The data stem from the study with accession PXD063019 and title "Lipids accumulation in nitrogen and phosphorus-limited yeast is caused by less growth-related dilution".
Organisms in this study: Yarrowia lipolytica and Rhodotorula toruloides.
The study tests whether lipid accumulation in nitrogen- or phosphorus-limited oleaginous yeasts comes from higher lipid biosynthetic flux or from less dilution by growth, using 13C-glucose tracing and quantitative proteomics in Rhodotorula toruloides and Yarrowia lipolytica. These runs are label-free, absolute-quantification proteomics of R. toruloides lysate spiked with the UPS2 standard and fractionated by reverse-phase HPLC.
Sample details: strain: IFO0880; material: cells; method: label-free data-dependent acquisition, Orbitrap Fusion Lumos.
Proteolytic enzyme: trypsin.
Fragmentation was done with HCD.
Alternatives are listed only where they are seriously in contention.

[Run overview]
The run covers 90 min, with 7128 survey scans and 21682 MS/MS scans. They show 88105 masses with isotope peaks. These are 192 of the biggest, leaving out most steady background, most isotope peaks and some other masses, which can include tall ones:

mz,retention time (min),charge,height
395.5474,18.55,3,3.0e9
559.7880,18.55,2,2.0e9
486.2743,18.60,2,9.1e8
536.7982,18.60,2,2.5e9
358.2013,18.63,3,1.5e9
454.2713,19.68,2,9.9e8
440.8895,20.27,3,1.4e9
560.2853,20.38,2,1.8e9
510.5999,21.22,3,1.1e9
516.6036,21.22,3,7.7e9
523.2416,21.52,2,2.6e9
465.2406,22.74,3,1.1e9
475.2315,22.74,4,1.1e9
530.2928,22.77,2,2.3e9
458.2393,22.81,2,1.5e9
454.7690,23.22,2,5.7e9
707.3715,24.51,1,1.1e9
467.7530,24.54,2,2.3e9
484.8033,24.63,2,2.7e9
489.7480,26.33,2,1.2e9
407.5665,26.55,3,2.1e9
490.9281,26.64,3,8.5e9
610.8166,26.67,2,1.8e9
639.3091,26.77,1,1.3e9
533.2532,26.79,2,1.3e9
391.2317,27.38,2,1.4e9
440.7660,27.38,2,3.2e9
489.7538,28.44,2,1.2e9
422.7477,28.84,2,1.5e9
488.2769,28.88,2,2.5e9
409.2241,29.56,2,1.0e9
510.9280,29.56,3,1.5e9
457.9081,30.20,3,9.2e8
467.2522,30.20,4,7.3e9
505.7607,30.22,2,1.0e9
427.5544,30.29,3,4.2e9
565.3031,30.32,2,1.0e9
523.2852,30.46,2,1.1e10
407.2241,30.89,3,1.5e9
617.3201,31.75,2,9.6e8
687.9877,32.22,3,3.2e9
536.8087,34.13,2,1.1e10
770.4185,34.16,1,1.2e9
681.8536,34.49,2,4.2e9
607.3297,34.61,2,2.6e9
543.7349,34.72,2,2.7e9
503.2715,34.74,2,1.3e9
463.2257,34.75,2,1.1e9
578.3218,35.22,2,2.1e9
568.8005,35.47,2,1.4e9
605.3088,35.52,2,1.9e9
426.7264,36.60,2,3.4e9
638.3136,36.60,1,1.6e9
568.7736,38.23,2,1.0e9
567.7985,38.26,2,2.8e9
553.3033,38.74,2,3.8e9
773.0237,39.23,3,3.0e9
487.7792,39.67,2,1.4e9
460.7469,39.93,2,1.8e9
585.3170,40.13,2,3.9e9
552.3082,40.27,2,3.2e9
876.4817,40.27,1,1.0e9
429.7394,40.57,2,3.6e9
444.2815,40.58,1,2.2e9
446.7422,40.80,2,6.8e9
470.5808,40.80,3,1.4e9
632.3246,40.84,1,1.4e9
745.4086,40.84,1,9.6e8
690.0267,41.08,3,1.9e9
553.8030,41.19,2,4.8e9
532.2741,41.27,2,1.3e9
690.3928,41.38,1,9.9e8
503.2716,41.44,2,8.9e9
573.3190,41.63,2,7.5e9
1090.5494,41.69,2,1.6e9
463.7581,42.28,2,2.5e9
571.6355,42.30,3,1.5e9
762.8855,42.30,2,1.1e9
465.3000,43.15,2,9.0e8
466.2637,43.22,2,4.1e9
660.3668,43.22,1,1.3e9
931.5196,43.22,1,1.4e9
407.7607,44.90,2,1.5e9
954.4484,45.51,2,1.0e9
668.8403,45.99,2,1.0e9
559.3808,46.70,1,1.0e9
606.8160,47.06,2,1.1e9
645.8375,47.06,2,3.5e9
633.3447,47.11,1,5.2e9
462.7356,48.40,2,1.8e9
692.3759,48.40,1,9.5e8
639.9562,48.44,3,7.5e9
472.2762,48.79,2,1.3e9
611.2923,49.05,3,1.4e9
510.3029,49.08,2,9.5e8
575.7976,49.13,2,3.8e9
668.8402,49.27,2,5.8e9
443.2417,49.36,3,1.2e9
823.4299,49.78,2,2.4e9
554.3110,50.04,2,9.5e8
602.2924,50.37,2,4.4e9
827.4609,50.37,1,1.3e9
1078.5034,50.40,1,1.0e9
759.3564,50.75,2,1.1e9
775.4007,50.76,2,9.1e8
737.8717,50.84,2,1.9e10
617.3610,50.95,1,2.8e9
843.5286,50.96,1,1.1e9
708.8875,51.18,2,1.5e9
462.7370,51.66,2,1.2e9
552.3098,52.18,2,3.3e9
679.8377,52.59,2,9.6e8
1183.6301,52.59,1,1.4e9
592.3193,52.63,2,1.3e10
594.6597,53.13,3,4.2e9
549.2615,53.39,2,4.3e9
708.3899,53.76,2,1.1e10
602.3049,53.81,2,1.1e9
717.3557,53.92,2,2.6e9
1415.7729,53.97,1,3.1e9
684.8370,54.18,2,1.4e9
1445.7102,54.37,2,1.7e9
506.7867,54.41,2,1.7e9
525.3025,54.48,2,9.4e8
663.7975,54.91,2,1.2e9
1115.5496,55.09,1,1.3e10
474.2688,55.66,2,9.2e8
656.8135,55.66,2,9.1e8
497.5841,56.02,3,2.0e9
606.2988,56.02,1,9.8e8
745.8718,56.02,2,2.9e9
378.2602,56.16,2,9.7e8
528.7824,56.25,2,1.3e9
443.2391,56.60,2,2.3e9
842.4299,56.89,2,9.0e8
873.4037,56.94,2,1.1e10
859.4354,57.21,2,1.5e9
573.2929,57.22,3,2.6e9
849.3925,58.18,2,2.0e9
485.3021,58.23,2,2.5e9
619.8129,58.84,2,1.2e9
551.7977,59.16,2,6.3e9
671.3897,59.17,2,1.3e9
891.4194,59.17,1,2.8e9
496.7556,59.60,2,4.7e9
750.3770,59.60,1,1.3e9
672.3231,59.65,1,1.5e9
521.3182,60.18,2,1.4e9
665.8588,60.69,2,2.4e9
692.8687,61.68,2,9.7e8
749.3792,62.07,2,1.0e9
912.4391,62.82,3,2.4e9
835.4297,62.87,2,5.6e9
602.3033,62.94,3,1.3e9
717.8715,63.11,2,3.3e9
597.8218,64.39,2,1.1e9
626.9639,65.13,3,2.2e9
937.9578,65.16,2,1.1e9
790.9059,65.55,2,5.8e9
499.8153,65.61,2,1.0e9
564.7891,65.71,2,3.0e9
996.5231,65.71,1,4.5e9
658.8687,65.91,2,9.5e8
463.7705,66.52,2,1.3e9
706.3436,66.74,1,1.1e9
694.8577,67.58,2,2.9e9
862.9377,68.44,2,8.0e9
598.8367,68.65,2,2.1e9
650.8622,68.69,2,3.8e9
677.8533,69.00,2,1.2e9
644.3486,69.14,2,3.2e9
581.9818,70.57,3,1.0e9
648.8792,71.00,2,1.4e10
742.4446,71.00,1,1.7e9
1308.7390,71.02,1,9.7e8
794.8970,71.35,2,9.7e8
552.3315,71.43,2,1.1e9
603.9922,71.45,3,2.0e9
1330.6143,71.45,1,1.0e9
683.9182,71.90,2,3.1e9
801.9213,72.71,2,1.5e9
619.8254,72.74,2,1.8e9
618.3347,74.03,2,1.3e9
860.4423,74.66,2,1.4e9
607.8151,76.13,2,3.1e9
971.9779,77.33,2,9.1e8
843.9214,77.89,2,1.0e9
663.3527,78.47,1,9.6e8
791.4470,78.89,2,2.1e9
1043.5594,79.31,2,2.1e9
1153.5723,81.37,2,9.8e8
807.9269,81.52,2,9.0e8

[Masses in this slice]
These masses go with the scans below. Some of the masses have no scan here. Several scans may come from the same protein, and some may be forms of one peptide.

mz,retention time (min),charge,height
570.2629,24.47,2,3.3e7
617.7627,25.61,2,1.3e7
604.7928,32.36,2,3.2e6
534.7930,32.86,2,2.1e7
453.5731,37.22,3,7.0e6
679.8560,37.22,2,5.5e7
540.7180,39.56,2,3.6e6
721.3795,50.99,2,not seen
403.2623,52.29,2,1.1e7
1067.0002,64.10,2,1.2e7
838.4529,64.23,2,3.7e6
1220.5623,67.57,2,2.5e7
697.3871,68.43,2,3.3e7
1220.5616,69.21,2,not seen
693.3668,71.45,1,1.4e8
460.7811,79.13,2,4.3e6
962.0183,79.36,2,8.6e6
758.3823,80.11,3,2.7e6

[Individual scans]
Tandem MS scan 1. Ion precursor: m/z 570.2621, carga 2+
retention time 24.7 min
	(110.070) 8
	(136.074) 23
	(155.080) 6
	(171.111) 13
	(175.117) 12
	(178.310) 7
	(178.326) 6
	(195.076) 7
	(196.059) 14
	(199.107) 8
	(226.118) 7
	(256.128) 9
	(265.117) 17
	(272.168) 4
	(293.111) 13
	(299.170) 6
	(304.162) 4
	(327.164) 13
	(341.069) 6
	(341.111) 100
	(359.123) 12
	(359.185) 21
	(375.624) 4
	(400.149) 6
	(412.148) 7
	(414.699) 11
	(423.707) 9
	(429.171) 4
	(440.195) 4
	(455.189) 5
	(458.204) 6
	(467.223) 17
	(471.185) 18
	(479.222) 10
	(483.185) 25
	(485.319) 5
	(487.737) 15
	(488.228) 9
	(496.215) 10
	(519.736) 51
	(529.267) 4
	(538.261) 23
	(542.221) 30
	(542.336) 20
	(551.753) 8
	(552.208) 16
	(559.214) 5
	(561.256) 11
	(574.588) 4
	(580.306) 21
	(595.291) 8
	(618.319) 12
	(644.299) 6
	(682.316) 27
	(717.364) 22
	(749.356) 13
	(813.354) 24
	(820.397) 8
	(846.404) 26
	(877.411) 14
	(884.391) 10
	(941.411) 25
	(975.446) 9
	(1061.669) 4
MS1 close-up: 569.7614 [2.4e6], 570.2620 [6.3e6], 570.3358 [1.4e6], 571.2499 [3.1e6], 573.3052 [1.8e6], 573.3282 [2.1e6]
Assignments: 175.12: y1 +R, 496.22: y4 +SSM[+15.9949], 682.32: y6 +SV, 813.35: y7 +M, 884.39: y8 +A, 941.41: y9 +G, 519.74: y10++ +P, 199.11: b2 +TP, 256.13: b3 +G, 327.16: b4 +A, 458.20: b5 +M, 644.30: b7 +SV, 618.32: y6-CH4SO, 749.36: y7-CH4SO, 820.40: y8-CH4SO, 877.41: y9-CH4SO, 487.74: y10-CH4SO++, 440.20: b5-H2O, 171.11: a2, 299.17: a4, 538.26: p-CH4SO++, 561.26: p-H2O++, 226.12: internal-PGA
Rank 1: TPGAMSVSSM[+15.9949]R - high, 99%
Protein: FGENESH: predicted gene_7.283 protein (FGENESH: predicted gene_7.283, A0A0K3CHE9)
Likely also present: YEEHLYER (2+), giving 293.11: b2, 304.16: y2, 467.22: y3, 559.21: b4, 580.31: y4, 717.36: y5, 846.40: y6, 975.45: y7

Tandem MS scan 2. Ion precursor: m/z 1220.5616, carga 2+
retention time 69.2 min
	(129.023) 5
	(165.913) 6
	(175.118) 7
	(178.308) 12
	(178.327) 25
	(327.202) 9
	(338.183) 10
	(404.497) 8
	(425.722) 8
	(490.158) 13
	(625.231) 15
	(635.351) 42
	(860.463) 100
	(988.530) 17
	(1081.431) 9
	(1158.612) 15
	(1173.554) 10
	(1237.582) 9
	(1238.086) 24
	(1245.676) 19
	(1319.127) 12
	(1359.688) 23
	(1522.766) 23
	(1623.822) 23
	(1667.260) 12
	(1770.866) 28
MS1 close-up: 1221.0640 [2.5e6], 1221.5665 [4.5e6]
Assignments: 175.12: y1 +R, 338.18: y2 +Y, 635.35: y5 +PSI, 860.46: y7 +PQ, 988.53: y8 +Q, 1158.61: y10 +GL, 1245.68: y11 +S, 1359.69: y12 +N, 1522.77: y13 +Y, 1623.82: y14 +T, 1770.87: y15 +F, 1081.43: b9, 490.16: b5-NH3
Rank 1: GDGNYYFTYNSGLQPQPSIYR - high, 99%
Protein: Prolyl endopeptidase (AAT19DRAFT_14232, A0A2T0AB22)

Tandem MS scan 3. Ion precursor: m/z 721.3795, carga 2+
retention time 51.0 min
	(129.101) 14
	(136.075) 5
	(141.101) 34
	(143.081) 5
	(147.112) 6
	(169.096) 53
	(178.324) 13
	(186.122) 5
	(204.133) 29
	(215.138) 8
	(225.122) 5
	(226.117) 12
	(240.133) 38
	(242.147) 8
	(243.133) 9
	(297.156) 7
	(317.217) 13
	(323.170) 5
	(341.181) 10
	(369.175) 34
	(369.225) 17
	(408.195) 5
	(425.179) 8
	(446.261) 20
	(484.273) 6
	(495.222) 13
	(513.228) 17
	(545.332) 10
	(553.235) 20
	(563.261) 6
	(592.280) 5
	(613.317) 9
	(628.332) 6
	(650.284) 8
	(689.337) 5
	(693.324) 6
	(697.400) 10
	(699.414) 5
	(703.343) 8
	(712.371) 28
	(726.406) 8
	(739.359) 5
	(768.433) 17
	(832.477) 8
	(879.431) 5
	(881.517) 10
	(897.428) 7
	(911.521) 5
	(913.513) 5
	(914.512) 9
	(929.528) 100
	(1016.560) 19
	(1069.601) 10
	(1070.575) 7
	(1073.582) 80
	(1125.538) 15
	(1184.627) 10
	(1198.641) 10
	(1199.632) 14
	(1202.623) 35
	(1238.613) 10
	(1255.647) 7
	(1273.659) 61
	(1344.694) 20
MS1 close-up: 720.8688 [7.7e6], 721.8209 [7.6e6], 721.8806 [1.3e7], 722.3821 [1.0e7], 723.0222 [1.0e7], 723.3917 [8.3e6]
Assignments: 147.11: y1 +K, 204.13: y2 +G, 317.22: y3 +I, 446.26: y4 +E, 545.33: y5 +V, 832.48: y8 +SSL, 929.53: y9 +P, 1016.56: y10 +S, 1073.58: y11 +G, 1202.62: y12 +E, 1273.66: y13 +A, 1344.69: y14 +A, 169.10: b2 +PA, 240.13: b3 +A, 369.18: b4 +E, 513.23: b6 +GS, 897.43: b10, 1125.54: b12 +VE, 1238.61: b13 +I, 129.10: y1-H2O, 186.12: y2-H2O, 911.52: y9-H2O, 1255.65: y13-H2O, 628.33: y13-H2O++, 495.22: b6-H2O, 141.10: a2, 341.18: a4, 712.37: p-H2O++, 143.08: internal-AA, 215.14: internal-EI-CO, 225.12: internal-EI-H2O, 243.13: internal-EI, 484.27: internal-PSSLV, 613.32: internal-PSSLVE
Rank 1: PAAEGSPSSLVEIGK - high, 99%
Protein: RNA binding protein (AAT19DRAFT_12557, A0A2T0AGK1)

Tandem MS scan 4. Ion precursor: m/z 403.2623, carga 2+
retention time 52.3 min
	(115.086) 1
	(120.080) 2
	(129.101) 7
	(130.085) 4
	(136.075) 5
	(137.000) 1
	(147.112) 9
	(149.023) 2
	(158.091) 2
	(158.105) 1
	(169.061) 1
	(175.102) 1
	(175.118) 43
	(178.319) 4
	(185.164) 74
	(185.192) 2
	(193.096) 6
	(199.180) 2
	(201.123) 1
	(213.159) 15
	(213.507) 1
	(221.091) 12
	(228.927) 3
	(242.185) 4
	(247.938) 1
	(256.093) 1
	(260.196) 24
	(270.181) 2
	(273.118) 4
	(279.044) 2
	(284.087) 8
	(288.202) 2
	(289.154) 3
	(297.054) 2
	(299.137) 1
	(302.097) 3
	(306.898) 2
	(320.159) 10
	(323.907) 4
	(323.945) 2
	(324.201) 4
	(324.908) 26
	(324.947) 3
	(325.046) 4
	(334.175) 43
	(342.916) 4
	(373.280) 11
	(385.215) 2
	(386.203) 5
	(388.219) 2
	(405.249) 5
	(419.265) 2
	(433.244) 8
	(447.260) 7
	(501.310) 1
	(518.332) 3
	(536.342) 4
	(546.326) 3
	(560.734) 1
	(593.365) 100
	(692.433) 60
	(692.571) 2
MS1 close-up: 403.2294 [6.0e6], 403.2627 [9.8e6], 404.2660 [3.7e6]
Assignments: 147.11: y1 +K, 260.20: y2 +L, 373.28: y3 +L, 536.34: y4 +Y, 593.37: y5 +G, 692.43: y6 +V, 213.16: b2 +IV, 270.18: b3 +G, 433.24: b4 +Y, 546.33: b5 +L, 129.10: y1-H2O, 130.09: y1-NH3, 518.33: y4-H2O, 185.16: a2, 242.19: a3, 405.25: a4, 193.10: internal-GY-CO, 221.09: internal-GY, 320.16: internal-VGY, 334.18: internal-GYL, 447.26: internal-GYLL, 136.08: immonium Y
Rank 1: IVGYLLK - fairly high, 95%
Protein: RNA binding protein (AAT19DRAFT_12557, A0A2T0AGK1)

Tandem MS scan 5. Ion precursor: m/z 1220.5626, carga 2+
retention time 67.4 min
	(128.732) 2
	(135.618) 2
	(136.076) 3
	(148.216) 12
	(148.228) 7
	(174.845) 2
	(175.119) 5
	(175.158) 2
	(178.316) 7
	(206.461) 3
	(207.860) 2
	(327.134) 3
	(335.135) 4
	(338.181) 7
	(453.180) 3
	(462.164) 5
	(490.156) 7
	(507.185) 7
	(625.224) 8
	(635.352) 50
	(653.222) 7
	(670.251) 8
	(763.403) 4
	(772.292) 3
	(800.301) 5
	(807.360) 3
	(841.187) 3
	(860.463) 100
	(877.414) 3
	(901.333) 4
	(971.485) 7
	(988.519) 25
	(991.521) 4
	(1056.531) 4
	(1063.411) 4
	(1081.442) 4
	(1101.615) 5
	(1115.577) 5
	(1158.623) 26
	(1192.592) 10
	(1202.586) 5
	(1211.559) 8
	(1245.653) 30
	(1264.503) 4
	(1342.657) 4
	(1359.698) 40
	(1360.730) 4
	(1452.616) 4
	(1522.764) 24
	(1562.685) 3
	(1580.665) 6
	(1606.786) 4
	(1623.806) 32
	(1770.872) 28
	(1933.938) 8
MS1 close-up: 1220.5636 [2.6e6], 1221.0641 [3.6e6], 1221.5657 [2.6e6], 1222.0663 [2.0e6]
Same precursor as scan 2, but 2 min earlier. Shared peaks include scan 2's y7, y8, y10, y11, y12, y13, y14 and y15.
Assignments: 175.12: y1 +R, 338.18: y2 +Y, 635.35: y5 +PSI, 763.40: y6 +Q, 860.46: y7 +P, 988.52: y8 +Q, 1101.62: y9 +L, 1158.62: y10 +G, 1245.65: y11 +S, 1359.70: y12 +N, 1522.76: y13 +Y, 1623.81: y14 +T, 1770.87: y15 +F, 1933.94: y16 +Y, 507.19: b5, 670.25: b6 +Y, 1081.44: b9 +FTY, 1452.62: b13, 1580.67: b14 +Q, 971.49: y8-NH3, 1342.66: y12-NH3, 1606.79: y14-NH3, 877.41: y15-NH3++, 490.16: b5-NH3, 653.22: b6-NH3, 800.30: b7-NH3, 901.33: b8-NH3, 1063.41: b9-H2O, 1264.50: b11-H2O, 1211.56: p-H2O++, 327.13: internal-YY, 335.14: internal-GNY, 136.08: immonium Y
Rank 1: GDGNYYFTYNSGLQPQPSIYR - high, 99%
Protein: Prolyl endopeptidase (AAT19DRAFT_14232, A0A2T0AB22)

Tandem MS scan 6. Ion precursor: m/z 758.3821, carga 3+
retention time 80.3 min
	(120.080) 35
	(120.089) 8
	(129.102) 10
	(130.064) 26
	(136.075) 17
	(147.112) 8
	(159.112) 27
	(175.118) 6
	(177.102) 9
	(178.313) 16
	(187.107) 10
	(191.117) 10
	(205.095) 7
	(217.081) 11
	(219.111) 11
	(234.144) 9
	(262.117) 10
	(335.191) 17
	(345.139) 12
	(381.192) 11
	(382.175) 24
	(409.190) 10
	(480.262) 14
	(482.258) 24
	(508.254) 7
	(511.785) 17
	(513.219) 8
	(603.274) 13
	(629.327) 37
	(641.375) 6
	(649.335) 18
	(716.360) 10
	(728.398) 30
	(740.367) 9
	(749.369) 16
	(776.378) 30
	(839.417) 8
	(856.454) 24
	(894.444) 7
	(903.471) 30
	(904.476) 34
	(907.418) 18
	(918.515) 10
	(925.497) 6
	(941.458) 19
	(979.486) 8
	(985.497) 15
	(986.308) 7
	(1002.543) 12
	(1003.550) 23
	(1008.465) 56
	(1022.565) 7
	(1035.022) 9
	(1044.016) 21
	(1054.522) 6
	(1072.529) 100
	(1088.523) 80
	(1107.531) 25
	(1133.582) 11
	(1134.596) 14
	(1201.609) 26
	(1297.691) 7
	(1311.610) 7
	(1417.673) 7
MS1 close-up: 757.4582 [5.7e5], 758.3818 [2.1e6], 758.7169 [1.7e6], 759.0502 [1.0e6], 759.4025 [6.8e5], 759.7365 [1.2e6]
Assignments: 147.11: y1 +K, 234.14: y2 +S, 335.19: y3 +T, 482.26: y4 +F, 629.33: y5 +F, 728.40: y6 +V, 856.45: y7 +Q, 985.50: y8 +E, 1072.53: y9 +S, 894.44: y15++, 979.49: y17++ +GI, 1044.02: y18++ +E, 187.11: b2 +SV, 941.46: b9, 1088.52: b10 +F, 1201.61: b11 +I, 1417.67: b13 +SE, 129.10: y1-H2O, 839.42: y7-NH3, 1054.52: y9-H2O, 1035.02: y18-H2O++, 159.11: a2, 217.08: internal-SE, 345.14: internal-SEQ, 120.08: immonium F
Rank 1: SVEGIKPDDFISEQVFFTSK - high, 99%
Protein: Prolyl endopeptidase (AAT19DRAFT_14232, A0A2T0AB22)

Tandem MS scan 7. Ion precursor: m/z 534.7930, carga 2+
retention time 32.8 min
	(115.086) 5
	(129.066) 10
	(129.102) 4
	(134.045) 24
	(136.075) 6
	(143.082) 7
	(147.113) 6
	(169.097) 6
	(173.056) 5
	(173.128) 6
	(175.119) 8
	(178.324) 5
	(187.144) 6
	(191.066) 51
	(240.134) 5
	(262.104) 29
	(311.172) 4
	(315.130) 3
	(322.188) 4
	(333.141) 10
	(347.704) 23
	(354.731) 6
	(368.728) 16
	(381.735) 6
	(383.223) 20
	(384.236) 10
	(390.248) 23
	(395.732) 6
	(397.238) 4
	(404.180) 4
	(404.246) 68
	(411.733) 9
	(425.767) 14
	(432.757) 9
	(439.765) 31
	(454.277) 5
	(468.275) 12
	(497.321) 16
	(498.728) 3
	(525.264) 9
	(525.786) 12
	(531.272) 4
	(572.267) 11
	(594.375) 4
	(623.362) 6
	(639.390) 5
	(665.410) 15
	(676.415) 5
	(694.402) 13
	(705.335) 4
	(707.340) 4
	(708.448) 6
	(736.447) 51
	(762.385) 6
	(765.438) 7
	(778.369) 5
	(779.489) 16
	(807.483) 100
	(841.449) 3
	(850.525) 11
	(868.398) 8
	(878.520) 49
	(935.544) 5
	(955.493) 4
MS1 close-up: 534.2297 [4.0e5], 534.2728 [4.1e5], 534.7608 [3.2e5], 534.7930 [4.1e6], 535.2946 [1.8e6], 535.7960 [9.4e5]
Assignments: 134.05: y1 +D, 191.07: y2 +G, 262.10: y3 +A, 333.14: y4 +A, 404.18: y5 +A, 572.27: y7 +PA, 841.45: y9 +RL, 955.49: y10 +N, 384.24: b3 +LNR, 497.32: b4 +L, 594.38: b5 +P, 665.41: b6 +A, 736.45: b7 +A, 368.73: b7++, 807.48: b8 +A, 404.25: b8++, 878.52: b9 +A, 439.77: b9++, 935.54: b10 +G, 468.28: b10++, 173.06: y2-H2O, 315.13: y4-H2O, 395.73: b8-NH3++, 708.45: a7, 779.49: a8, 850.53: a9, 525.79: p-H2O++, 115.09: internal-AA-CO, 129.07: internal-AG, 143.08: internal-AA, 169.10: internal-PA, 240.13: internal-PAA, 311.17: internal-PAAA
Rank 1: LNRLPAAAAGD - high, 99%
Protein: 60S ribosomal protein l23 (FGENESH: predicted gene_9.274, A0A061AUT5)

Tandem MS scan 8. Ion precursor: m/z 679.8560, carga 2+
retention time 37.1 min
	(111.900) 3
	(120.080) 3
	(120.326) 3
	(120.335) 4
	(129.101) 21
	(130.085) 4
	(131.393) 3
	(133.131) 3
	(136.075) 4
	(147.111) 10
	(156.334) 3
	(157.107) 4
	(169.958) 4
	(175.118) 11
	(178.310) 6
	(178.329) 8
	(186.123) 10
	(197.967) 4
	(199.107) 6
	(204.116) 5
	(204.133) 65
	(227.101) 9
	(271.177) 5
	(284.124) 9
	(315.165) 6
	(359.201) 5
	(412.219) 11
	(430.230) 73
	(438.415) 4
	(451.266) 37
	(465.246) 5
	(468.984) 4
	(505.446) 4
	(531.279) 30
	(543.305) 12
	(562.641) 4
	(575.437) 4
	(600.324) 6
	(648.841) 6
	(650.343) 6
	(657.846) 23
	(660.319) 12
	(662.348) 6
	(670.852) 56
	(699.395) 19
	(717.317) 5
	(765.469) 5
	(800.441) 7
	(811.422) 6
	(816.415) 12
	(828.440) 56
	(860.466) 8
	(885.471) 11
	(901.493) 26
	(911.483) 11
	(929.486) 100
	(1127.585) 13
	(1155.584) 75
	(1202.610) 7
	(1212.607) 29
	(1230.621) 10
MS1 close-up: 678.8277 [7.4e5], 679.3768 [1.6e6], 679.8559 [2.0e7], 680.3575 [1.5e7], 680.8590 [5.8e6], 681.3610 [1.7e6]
Assignments: 147.11: y1 +K, 204.13: y2 +G, 430.23: y4 +PE, 531.28: y5 +T, 660.32: y6 +E, 816.42: y8 +GV, 1202.61: y11 +TWV, 543.31: b4, 600.32: b5 +G, 699.40: b6 +V, 828.44: b7 +E, 929.49: b8 +T, 465.25: b8++, 1155.58: b10 +PE, 1212.61: b11 +G, 129.10: y1-H2O, 130.09: y1-NH3, 186.12: y2-H2O, 315.17: y3-H2O, 412.22: y4-H2O, 811.42: b7-NH3, 911.48: b8-H2O, 800.44: a7, 901.49: a8, 1127.59: a10, 670.85: p-H2O++, 199.11: internal-TP, 227.10: internal-PE, 284.12: internal-PEG
Rank 1: RTWVGVETPEGK - high, 99%
Protein: RNA binding protein (AAT19DRAFT_12557, A0A2T0AGK1)

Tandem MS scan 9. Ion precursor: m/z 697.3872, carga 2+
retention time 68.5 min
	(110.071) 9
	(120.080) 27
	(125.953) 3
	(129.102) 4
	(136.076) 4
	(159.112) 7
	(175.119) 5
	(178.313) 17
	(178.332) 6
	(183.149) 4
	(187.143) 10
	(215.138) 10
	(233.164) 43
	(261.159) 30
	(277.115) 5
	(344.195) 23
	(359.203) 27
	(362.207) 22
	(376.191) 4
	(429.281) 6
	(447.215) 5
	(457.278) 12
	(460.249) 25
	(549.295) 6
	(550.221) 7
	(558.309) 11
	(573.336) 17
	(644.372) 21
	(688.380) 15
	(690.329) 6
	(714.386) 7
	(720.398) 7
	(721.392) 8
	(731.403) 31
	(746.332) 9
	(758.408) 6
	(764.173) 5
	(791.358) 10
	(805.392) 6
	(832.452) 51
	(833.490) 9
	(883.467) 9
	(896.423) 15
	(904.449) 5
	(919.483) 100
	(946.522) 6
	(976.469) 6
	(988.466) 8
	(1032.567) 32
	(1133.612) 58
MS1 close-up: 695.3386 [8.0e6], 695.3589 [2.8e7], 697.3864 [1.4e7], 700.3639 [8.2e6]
Assignments: 175.12: y1 +R, 359.20: y3 +PS, 460.25: y4 +T, 573.34: y5 +L, 644.37: y6 +A, 731.40: y7 +S, 832.45: y8 +T, 919.48: y9 +S, 1032.57: y10 +L, 1133.61: y11 +T, 261.16: b2 +FL, 362.21: b3 +T, 558.31: y11-H2O++, 344.20: b3-H2O, 457.28: b4-H2O, 233.16: a2, 688.38: p-H2O++, 187.14: internal-LT-CO, 215.14: internal-LT, 120.08: immonium F
Rank 1: FLTLSTSALTPSR - high, 99%
Protein: RNA binding protein (AAT19DRAFT_12557, A0A2T0AGK1)

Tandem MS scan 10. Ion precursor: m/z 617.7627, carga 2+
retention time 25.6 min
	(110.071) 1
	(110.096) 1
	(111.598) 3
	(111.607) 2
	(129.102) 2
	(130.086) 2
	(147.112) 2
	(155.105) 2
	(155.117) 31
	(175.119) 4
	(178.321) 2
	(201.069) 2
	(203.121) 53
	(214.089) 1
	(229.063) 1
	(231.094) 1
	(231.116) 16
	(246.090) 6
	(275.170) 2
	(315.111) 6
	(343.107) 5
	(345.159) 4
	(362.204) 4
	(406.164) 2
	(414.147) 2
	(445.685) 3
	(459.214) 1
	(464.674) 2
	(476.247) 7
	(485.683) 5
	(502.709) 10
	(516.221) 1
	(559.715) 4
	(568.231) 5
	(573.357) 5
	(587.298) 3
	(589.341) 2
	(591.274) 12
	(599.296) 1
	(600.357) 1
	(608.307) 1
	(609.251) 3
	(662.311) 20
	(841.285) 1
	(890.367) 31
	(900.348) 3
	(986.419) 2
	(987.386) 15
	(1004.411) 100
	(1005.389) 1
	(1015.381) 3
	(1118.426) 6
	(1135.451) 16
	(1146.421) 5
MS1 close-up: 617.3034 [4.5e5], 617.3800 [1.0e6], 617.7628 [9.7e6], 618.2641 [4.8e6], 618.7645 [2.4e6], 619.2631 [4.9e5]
Assignments: 147.11: y1 +K, 275.17: y3 +GA, 362.20: y4 +S, 476.25: y5 +N, 591.27: y6 +D, 662.31: y7 +A, 890.37: y8 +C[+125.0477], 445.69: y8++, 1004.41: y9 +N, 502.71: y9++, 1135.45: y10 +M, 568.23: y10++, 231.12: b2 +VM, 345.16: b3 +N, 129.10: y1-H2O, 130.09: y1-NH3, 459.21: y5-NH3, 987.39: y9-NH3, 1118.43: y10-NH3, 559.72: y10-NH3++, 203.12: a2, 609.25: p-NH3++, 246.09: internal-MN, 315.11: internal-NC[+125.0477]-CO, 343.11: internal-NC[+125.0477], 414.15: internal-NC[+125.0477]A
Rank 1: VMNC[+125.0477]ADNSGAK - high, 99%
Protein: 60S ribosomal protein l23 (FGENESH: predicted gene_9.274, A0A061AUT5)

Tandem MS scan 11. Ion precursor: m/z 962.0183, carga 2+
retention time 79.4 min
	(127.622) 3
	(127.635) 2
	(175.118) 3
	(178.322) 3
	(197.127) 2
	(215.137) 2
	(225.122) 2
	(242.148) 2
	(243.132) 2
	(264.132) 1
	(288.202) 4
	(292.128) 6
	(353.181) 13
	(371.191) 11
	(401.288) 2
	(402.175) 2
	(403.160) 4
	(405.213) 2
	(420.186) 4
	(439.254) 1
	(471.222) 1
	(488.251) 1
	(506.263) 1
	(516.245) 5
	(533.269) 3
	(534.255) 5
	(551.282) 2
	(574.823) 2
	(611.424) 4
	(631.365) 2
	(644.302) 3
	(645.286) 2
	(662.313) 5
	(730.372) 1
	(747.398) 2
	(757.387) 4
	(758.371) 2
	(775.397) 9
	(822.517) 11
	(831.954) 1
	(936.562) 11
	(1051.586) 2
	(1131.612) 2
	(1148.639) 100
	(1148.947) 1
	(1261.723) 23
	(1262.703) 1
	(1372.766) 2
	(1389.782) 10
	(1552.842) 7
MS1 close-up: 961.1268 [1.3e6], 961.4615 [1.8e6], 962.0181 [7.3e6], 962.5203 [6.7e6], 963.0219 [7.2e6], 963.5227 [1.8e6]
Assignments: 175.12: y1 +R, 288.20: y2 +L, 401.29: y3 +L, 611.42: y5 +PL, 822.52: y7 +PN, 936.56: y8 +N, 1051.59: y9 +D, 1148.64: y10 +P, 574.82: y10++, 1261.72: y11 +L, 631.37: y11++, 1389.78: y12 +Q, 1552.84: y13 +Y, 243.13: b2 +EL, 371.19: b3 +Q, 534.26: b4 +Y, 662.31: b5 +Q, 775.40: b6 +L, 1131.61: y10-NH3, 1372.77: y12-NH3, 831.95: y14-H2O++, 225.12: b2-H2O, 353.18: b3-H2O, 516.25: b4-H2O, 644.30: b5-H2O, 645.29: b5-NH3, 757.39: b6-H2O, 758.37: b6-NH3, 215.14: a2, 506.26: a4, 747.40: a6, 242.15: internal-LQ, 264.13: internal-QY-CO, 292.13: internal-QY, 405.21: internal-LQY, 420.19: internal-QYQ, 533.27: internal-LQYQ
Rank 1: ELQYQLPDNPNPLLLR - high, 99%
Protein: Prolyl endopeptidase (AAT19DRAFT_14232, A0A2T0AB22)

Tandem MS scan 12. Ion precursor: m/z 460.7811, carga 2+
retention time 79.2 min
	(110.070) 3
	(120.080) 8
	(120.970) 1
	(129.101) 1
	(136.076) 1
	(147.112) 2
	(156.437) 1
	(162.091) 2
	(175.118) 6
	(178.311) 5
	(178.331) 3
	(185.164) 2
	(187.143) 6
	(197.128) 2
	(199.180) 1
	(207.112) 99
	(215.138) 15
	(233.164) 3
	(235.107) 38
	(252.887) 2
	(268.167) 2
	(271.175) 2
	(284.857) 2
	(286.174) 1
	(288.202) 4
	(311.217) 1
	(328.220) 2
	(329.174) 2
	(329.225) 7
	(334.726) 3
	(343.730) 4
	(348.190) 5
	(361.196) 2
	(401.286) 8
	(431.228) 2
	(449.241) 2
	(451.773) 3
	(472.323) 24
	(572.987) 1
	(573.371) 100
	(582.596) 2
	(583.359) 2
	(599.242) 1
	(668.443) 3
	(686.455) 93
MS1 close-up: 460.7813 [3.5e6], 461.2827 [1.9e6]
Assignments: 175.12: y1 +R, 288.20: y2 +L, 401.29: y3 +L, 472.32: y4 +A, 573.37: y5 +T, 686.46: y6 +I, 343.73: y6++, 235.11: b2 +SF, 348.19: b3 +I, 449.24: b4 +T, 271.18: y2-NH3, 668.44: y6-H2O, 334.73: y6-H2O++, 431.23: b4-H2O, 207.11: a2, 451.77: p-H2O++, 187.14: internal-IT-CO, 197.13: internal-IT-H2O, 215.14: internal-IT, 268.17: internal-ITA-H2O, 286.17: internal-ITA, 120.08: immonium F
Rank 1: SFITALLR - high, 99%
Protein: RNA binding protein (AAT19DRAFT_12557, A0A2T0AGK1)

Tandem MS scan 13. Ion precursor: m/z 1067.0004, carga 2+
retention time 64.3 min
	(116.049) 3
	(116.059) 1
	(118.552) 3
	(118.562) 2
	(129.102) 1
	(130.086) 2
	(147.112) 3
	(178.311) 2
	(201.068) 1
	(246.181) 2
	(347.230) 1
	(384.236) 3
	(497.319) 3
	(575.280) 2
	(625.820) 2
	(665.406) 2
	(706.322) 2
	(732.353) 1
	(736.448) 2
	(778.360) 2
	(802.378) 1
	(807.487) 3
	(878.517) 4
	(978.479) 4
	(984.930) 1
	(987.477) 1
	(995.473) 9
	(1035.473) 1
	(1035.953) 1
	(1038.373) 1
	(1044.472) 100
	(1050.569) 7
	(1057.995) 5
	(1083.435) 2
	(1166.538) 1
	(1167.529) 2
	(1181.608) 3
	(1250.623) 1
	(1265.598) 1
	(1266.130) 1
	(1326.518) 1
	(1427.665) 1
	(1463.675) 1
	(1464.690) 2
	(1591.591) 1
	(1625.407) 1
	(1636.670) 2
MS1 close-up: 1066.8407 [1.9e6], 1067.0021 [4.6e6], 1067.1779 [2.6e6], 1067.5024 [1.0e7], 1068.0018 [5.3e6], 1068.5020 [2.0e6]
Assignments: 147.11: y1 +K, 246.18: y2 +V, 347.23: y3 +T, 575.28: y4 +C[+125.0477], 384.24: b3 +LNR, 497.32: b4 +L, 665.41: b6 +PA, 736.45: b7 +A, 807.49: b8 +A, 878.52: b9 +A, 1050.57: b11 +GD, 1181.61: b12 +M, 129.10: y1-H2O, 130.09: y1-NH3
Rank 1: LNRLPAAAAGDMC[+125.0477]M[+15.9949]C[+125.0477]TVK with an M+2 precursor - medium, 65%; or LNRLPAAAAGDM[+15.9949]C[+125.0477]MC[+125.0477]TVK with an M+2 precursor - very low, 35%
Positional isomers that this scan does not fully resolve.
Protein: 60S ribosomal protein l23 (FGENESH: predicted gene_9.274, A0A061AUT5)

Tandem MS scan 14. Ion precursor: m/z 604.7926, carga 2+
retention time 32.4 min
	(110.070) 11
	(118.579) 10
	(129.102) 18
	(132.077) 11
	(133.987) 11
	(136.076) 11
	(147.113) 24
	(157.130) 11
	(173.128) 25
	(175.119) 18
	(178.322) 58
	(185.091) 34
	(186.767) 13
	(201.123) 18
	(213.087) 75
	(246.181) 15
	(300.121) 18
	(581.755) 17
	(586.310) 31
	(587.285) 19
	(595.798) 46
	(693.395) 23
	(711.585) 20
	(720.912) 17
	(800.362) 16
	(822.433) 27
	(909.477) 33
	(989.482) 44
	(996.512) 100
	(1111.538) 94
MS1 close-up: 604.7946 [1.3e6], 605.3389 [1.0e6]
Assignments: 147.11: y1 +K, 246.18: y2 +V, 693.40: y6, 822.43: y7 +E, 909.48: y8 +S, 996.51: y9 +S, 1111.54: y10 +D, 213.09: b2 +PD, 300.12: b3 +S, 129.10: y1-H2O, 185.09: a2, 595.80: p-H2O++
Rank 1: PDSSETQAFVK - high, 99%
Protein: Prolyl endopeptidase (AAT19DRAFT_14232, A0A2T0AB22)

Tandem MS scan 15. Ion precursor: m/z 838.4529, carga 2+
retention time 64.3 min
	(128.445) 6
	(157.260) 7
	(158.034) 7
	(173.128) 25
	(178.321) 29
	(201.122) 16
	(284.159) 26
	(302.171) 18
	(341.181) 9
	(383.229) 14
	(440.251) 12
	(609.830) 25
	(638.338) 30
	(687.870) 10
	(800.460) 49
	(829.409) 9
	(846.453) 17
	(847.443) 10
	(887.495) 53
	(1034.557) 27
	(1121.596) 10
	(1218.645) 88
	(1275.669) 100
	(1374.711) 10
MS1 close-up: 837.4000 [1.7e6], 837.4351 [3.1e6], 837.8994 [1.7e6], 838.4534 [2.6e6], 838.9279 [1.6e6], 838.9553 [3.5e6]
Assignments: 800.46: y8, 887.50: y9 +S, 1034.56: y10 +F, 1121.60: y11 +S, 1218.65: y12 +P, 609.83: y12++, 1275.67: y13 +G, 638.34: y13++, 687.87: y14++ +V, 201.12: b2 +SI, 302.17: b3 +T, 284.16: b3-H2O, 383.23: b4-H2O, 440.25: b5-H2O, 173.13: a2, 341.18: internal-VGPS
Rank 1: SITVGPSFSPTTAAIAR - high, 99%
Protein: RNA binding protein (AAT19DRAFT_12557, A0A2T0AGK1)

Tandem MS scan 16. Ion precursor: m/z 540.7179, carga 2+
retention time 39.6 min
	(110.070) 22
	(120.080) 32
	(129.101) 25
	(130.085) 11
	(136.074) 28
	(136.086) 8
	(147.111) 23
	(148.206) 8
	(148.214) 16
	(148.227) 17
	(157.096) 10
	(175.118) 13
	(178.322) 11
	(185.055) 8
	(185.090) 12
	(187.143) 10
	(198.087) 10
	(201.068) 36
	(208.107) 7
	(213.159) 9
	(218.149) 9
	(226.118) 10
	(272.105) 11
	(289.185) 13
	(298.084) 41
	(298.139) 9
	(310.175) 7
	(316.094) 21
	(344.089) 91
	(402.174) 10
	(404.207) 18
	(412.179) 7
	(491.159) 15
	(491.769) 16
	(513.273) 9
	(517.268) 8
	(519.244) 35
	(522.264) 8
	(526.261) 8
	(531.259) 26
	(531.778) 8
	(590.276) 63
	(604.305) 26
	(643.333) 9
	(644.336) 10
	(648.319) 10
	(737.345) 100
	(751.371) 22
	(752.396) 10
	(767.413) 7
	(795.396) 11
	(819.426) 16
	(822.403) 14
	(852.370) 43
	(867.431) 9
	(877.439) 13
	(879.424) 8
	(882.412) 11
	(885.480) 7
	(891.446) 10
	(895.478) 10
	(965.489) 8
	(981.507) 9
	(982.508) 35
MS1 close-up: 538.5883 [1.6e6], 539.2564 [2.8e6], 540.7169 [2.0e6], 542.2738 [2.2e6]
Assignments: 147.11: y1 +K, 218.15: y2 +A, 289.19: y3 +A, 404.21: y4 +D, 519.24: y5 +D, 590.28: y6 +A, 737.35: y7 +F, 852.37: y8 +D, 344.09: b2 +C[+125.0477]D, 491.16: b3 +F, 129.10: y1-H2O, 130.09: y1-NH3, 201.07: a1, 316.09: a2, 120.08: immonium F
Rank 1: C[+125.0477]DFADDAAK - high, 99%
Protein: Prolyl endopeptidase (AAT19DRAFT_14232, A0A2T0AB22)

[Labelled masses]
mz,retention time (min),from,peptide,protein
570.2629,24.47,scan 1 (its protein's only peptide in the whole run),TPGAMSVSSM[+15.9949]R,FGENESH: predicted gene_7.283 protein (A0A0K3CHE9) (rests on one peptide)
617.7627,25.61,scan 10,VMNC[+125.0477]ADNSGAK,60S ribosomal protein l23 (A0A061AUT5)
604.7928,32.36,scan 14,PDSSETQAFVK,Prolyl endopeptidase (A0A2T0AB22)
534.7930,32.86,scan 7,LNRLPAAAAGD,60S ribosomal protein l23 (A0A061AUT5)
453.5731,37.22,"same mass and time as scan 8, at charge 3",RTWVGVETPEGK,RNA binding protein (A0A2T0AGK1)
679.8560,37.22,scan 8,RTWVGVETPEGK,RNA binding protein (A0A2T0AGK1)
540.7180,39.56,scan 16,C[+125.0477]DFADDAAK,Prolyl endopeptidase (A0A2T0AB22)
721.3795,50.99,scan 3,PAAEGSPSSLVEIGK,RNA binding protein (A0A2T0AGK1)
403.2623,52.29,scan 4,IVGYLLK,RNA binding protein (A0A2T0AGK1)
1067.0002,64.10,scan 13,LNRLPAAAAGDMC[+125.0477]M[+15.9949]C[+125.0477]TVK with an M+2 precursor (site uncertain),60S ribosomal protein l23 (A0A061AUT5)
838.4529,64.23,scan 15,SITVGPSFSPTTAAIAR,RNA binding protein (A0A2T0AGK1)
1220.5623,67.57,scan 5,GDGNYYFTYNSGLQPQPSIYR,Prolyl endopeptidase (A0A2T0AB22)
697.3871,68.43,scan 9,FLTLSTSALTPSR,RNA binding protein (A0A2T0AGK1)
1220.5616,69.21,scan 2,GDGNYYFTYNSGLQPQPSIYR,Prolyl endopeptidase (A0A2T0AB22)
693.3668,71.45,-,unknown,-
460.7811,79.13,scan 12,SFITALLR,RNA binding protein (A0A2T0AGK1)
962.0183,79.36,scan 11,ELQYQLPDNPNPLLLR,Prolyl endopeptidase (A0A2T0AB22)
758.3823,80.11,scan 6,SVEGIKPDDFISEQVFFTSK,Prolyl endopeptidase (A0A2T0AB22)

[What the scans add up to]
- Scans 2, 5, 6, 11, 14 and 16: 5 peptides of Prolyl endopeptidase (AAT19DRAFT_14232, A0A2T0AB22). These scans cover residues 91-101, 140-160, 496-504, 518-537 and 744-759 of its 796 residues.
- Scans 3, 4, 8, 9, 12 and 15: 6 peptides of RNA binding protein (AAT19DRAFT_12557, A0A2T0AGK1). These scans cover residues 72-88, 105-116, 240-254, 375-387, 717-724 and 758-764 of its 1041 residues.
- Scans 7, 10 and 13: 3 peptides of 60S ribosomal protein l23 (FGENESH: predicted gene_9.274, A0A061AUT5). These scans cover residues 26-36 and 50-67 of its 141 residues.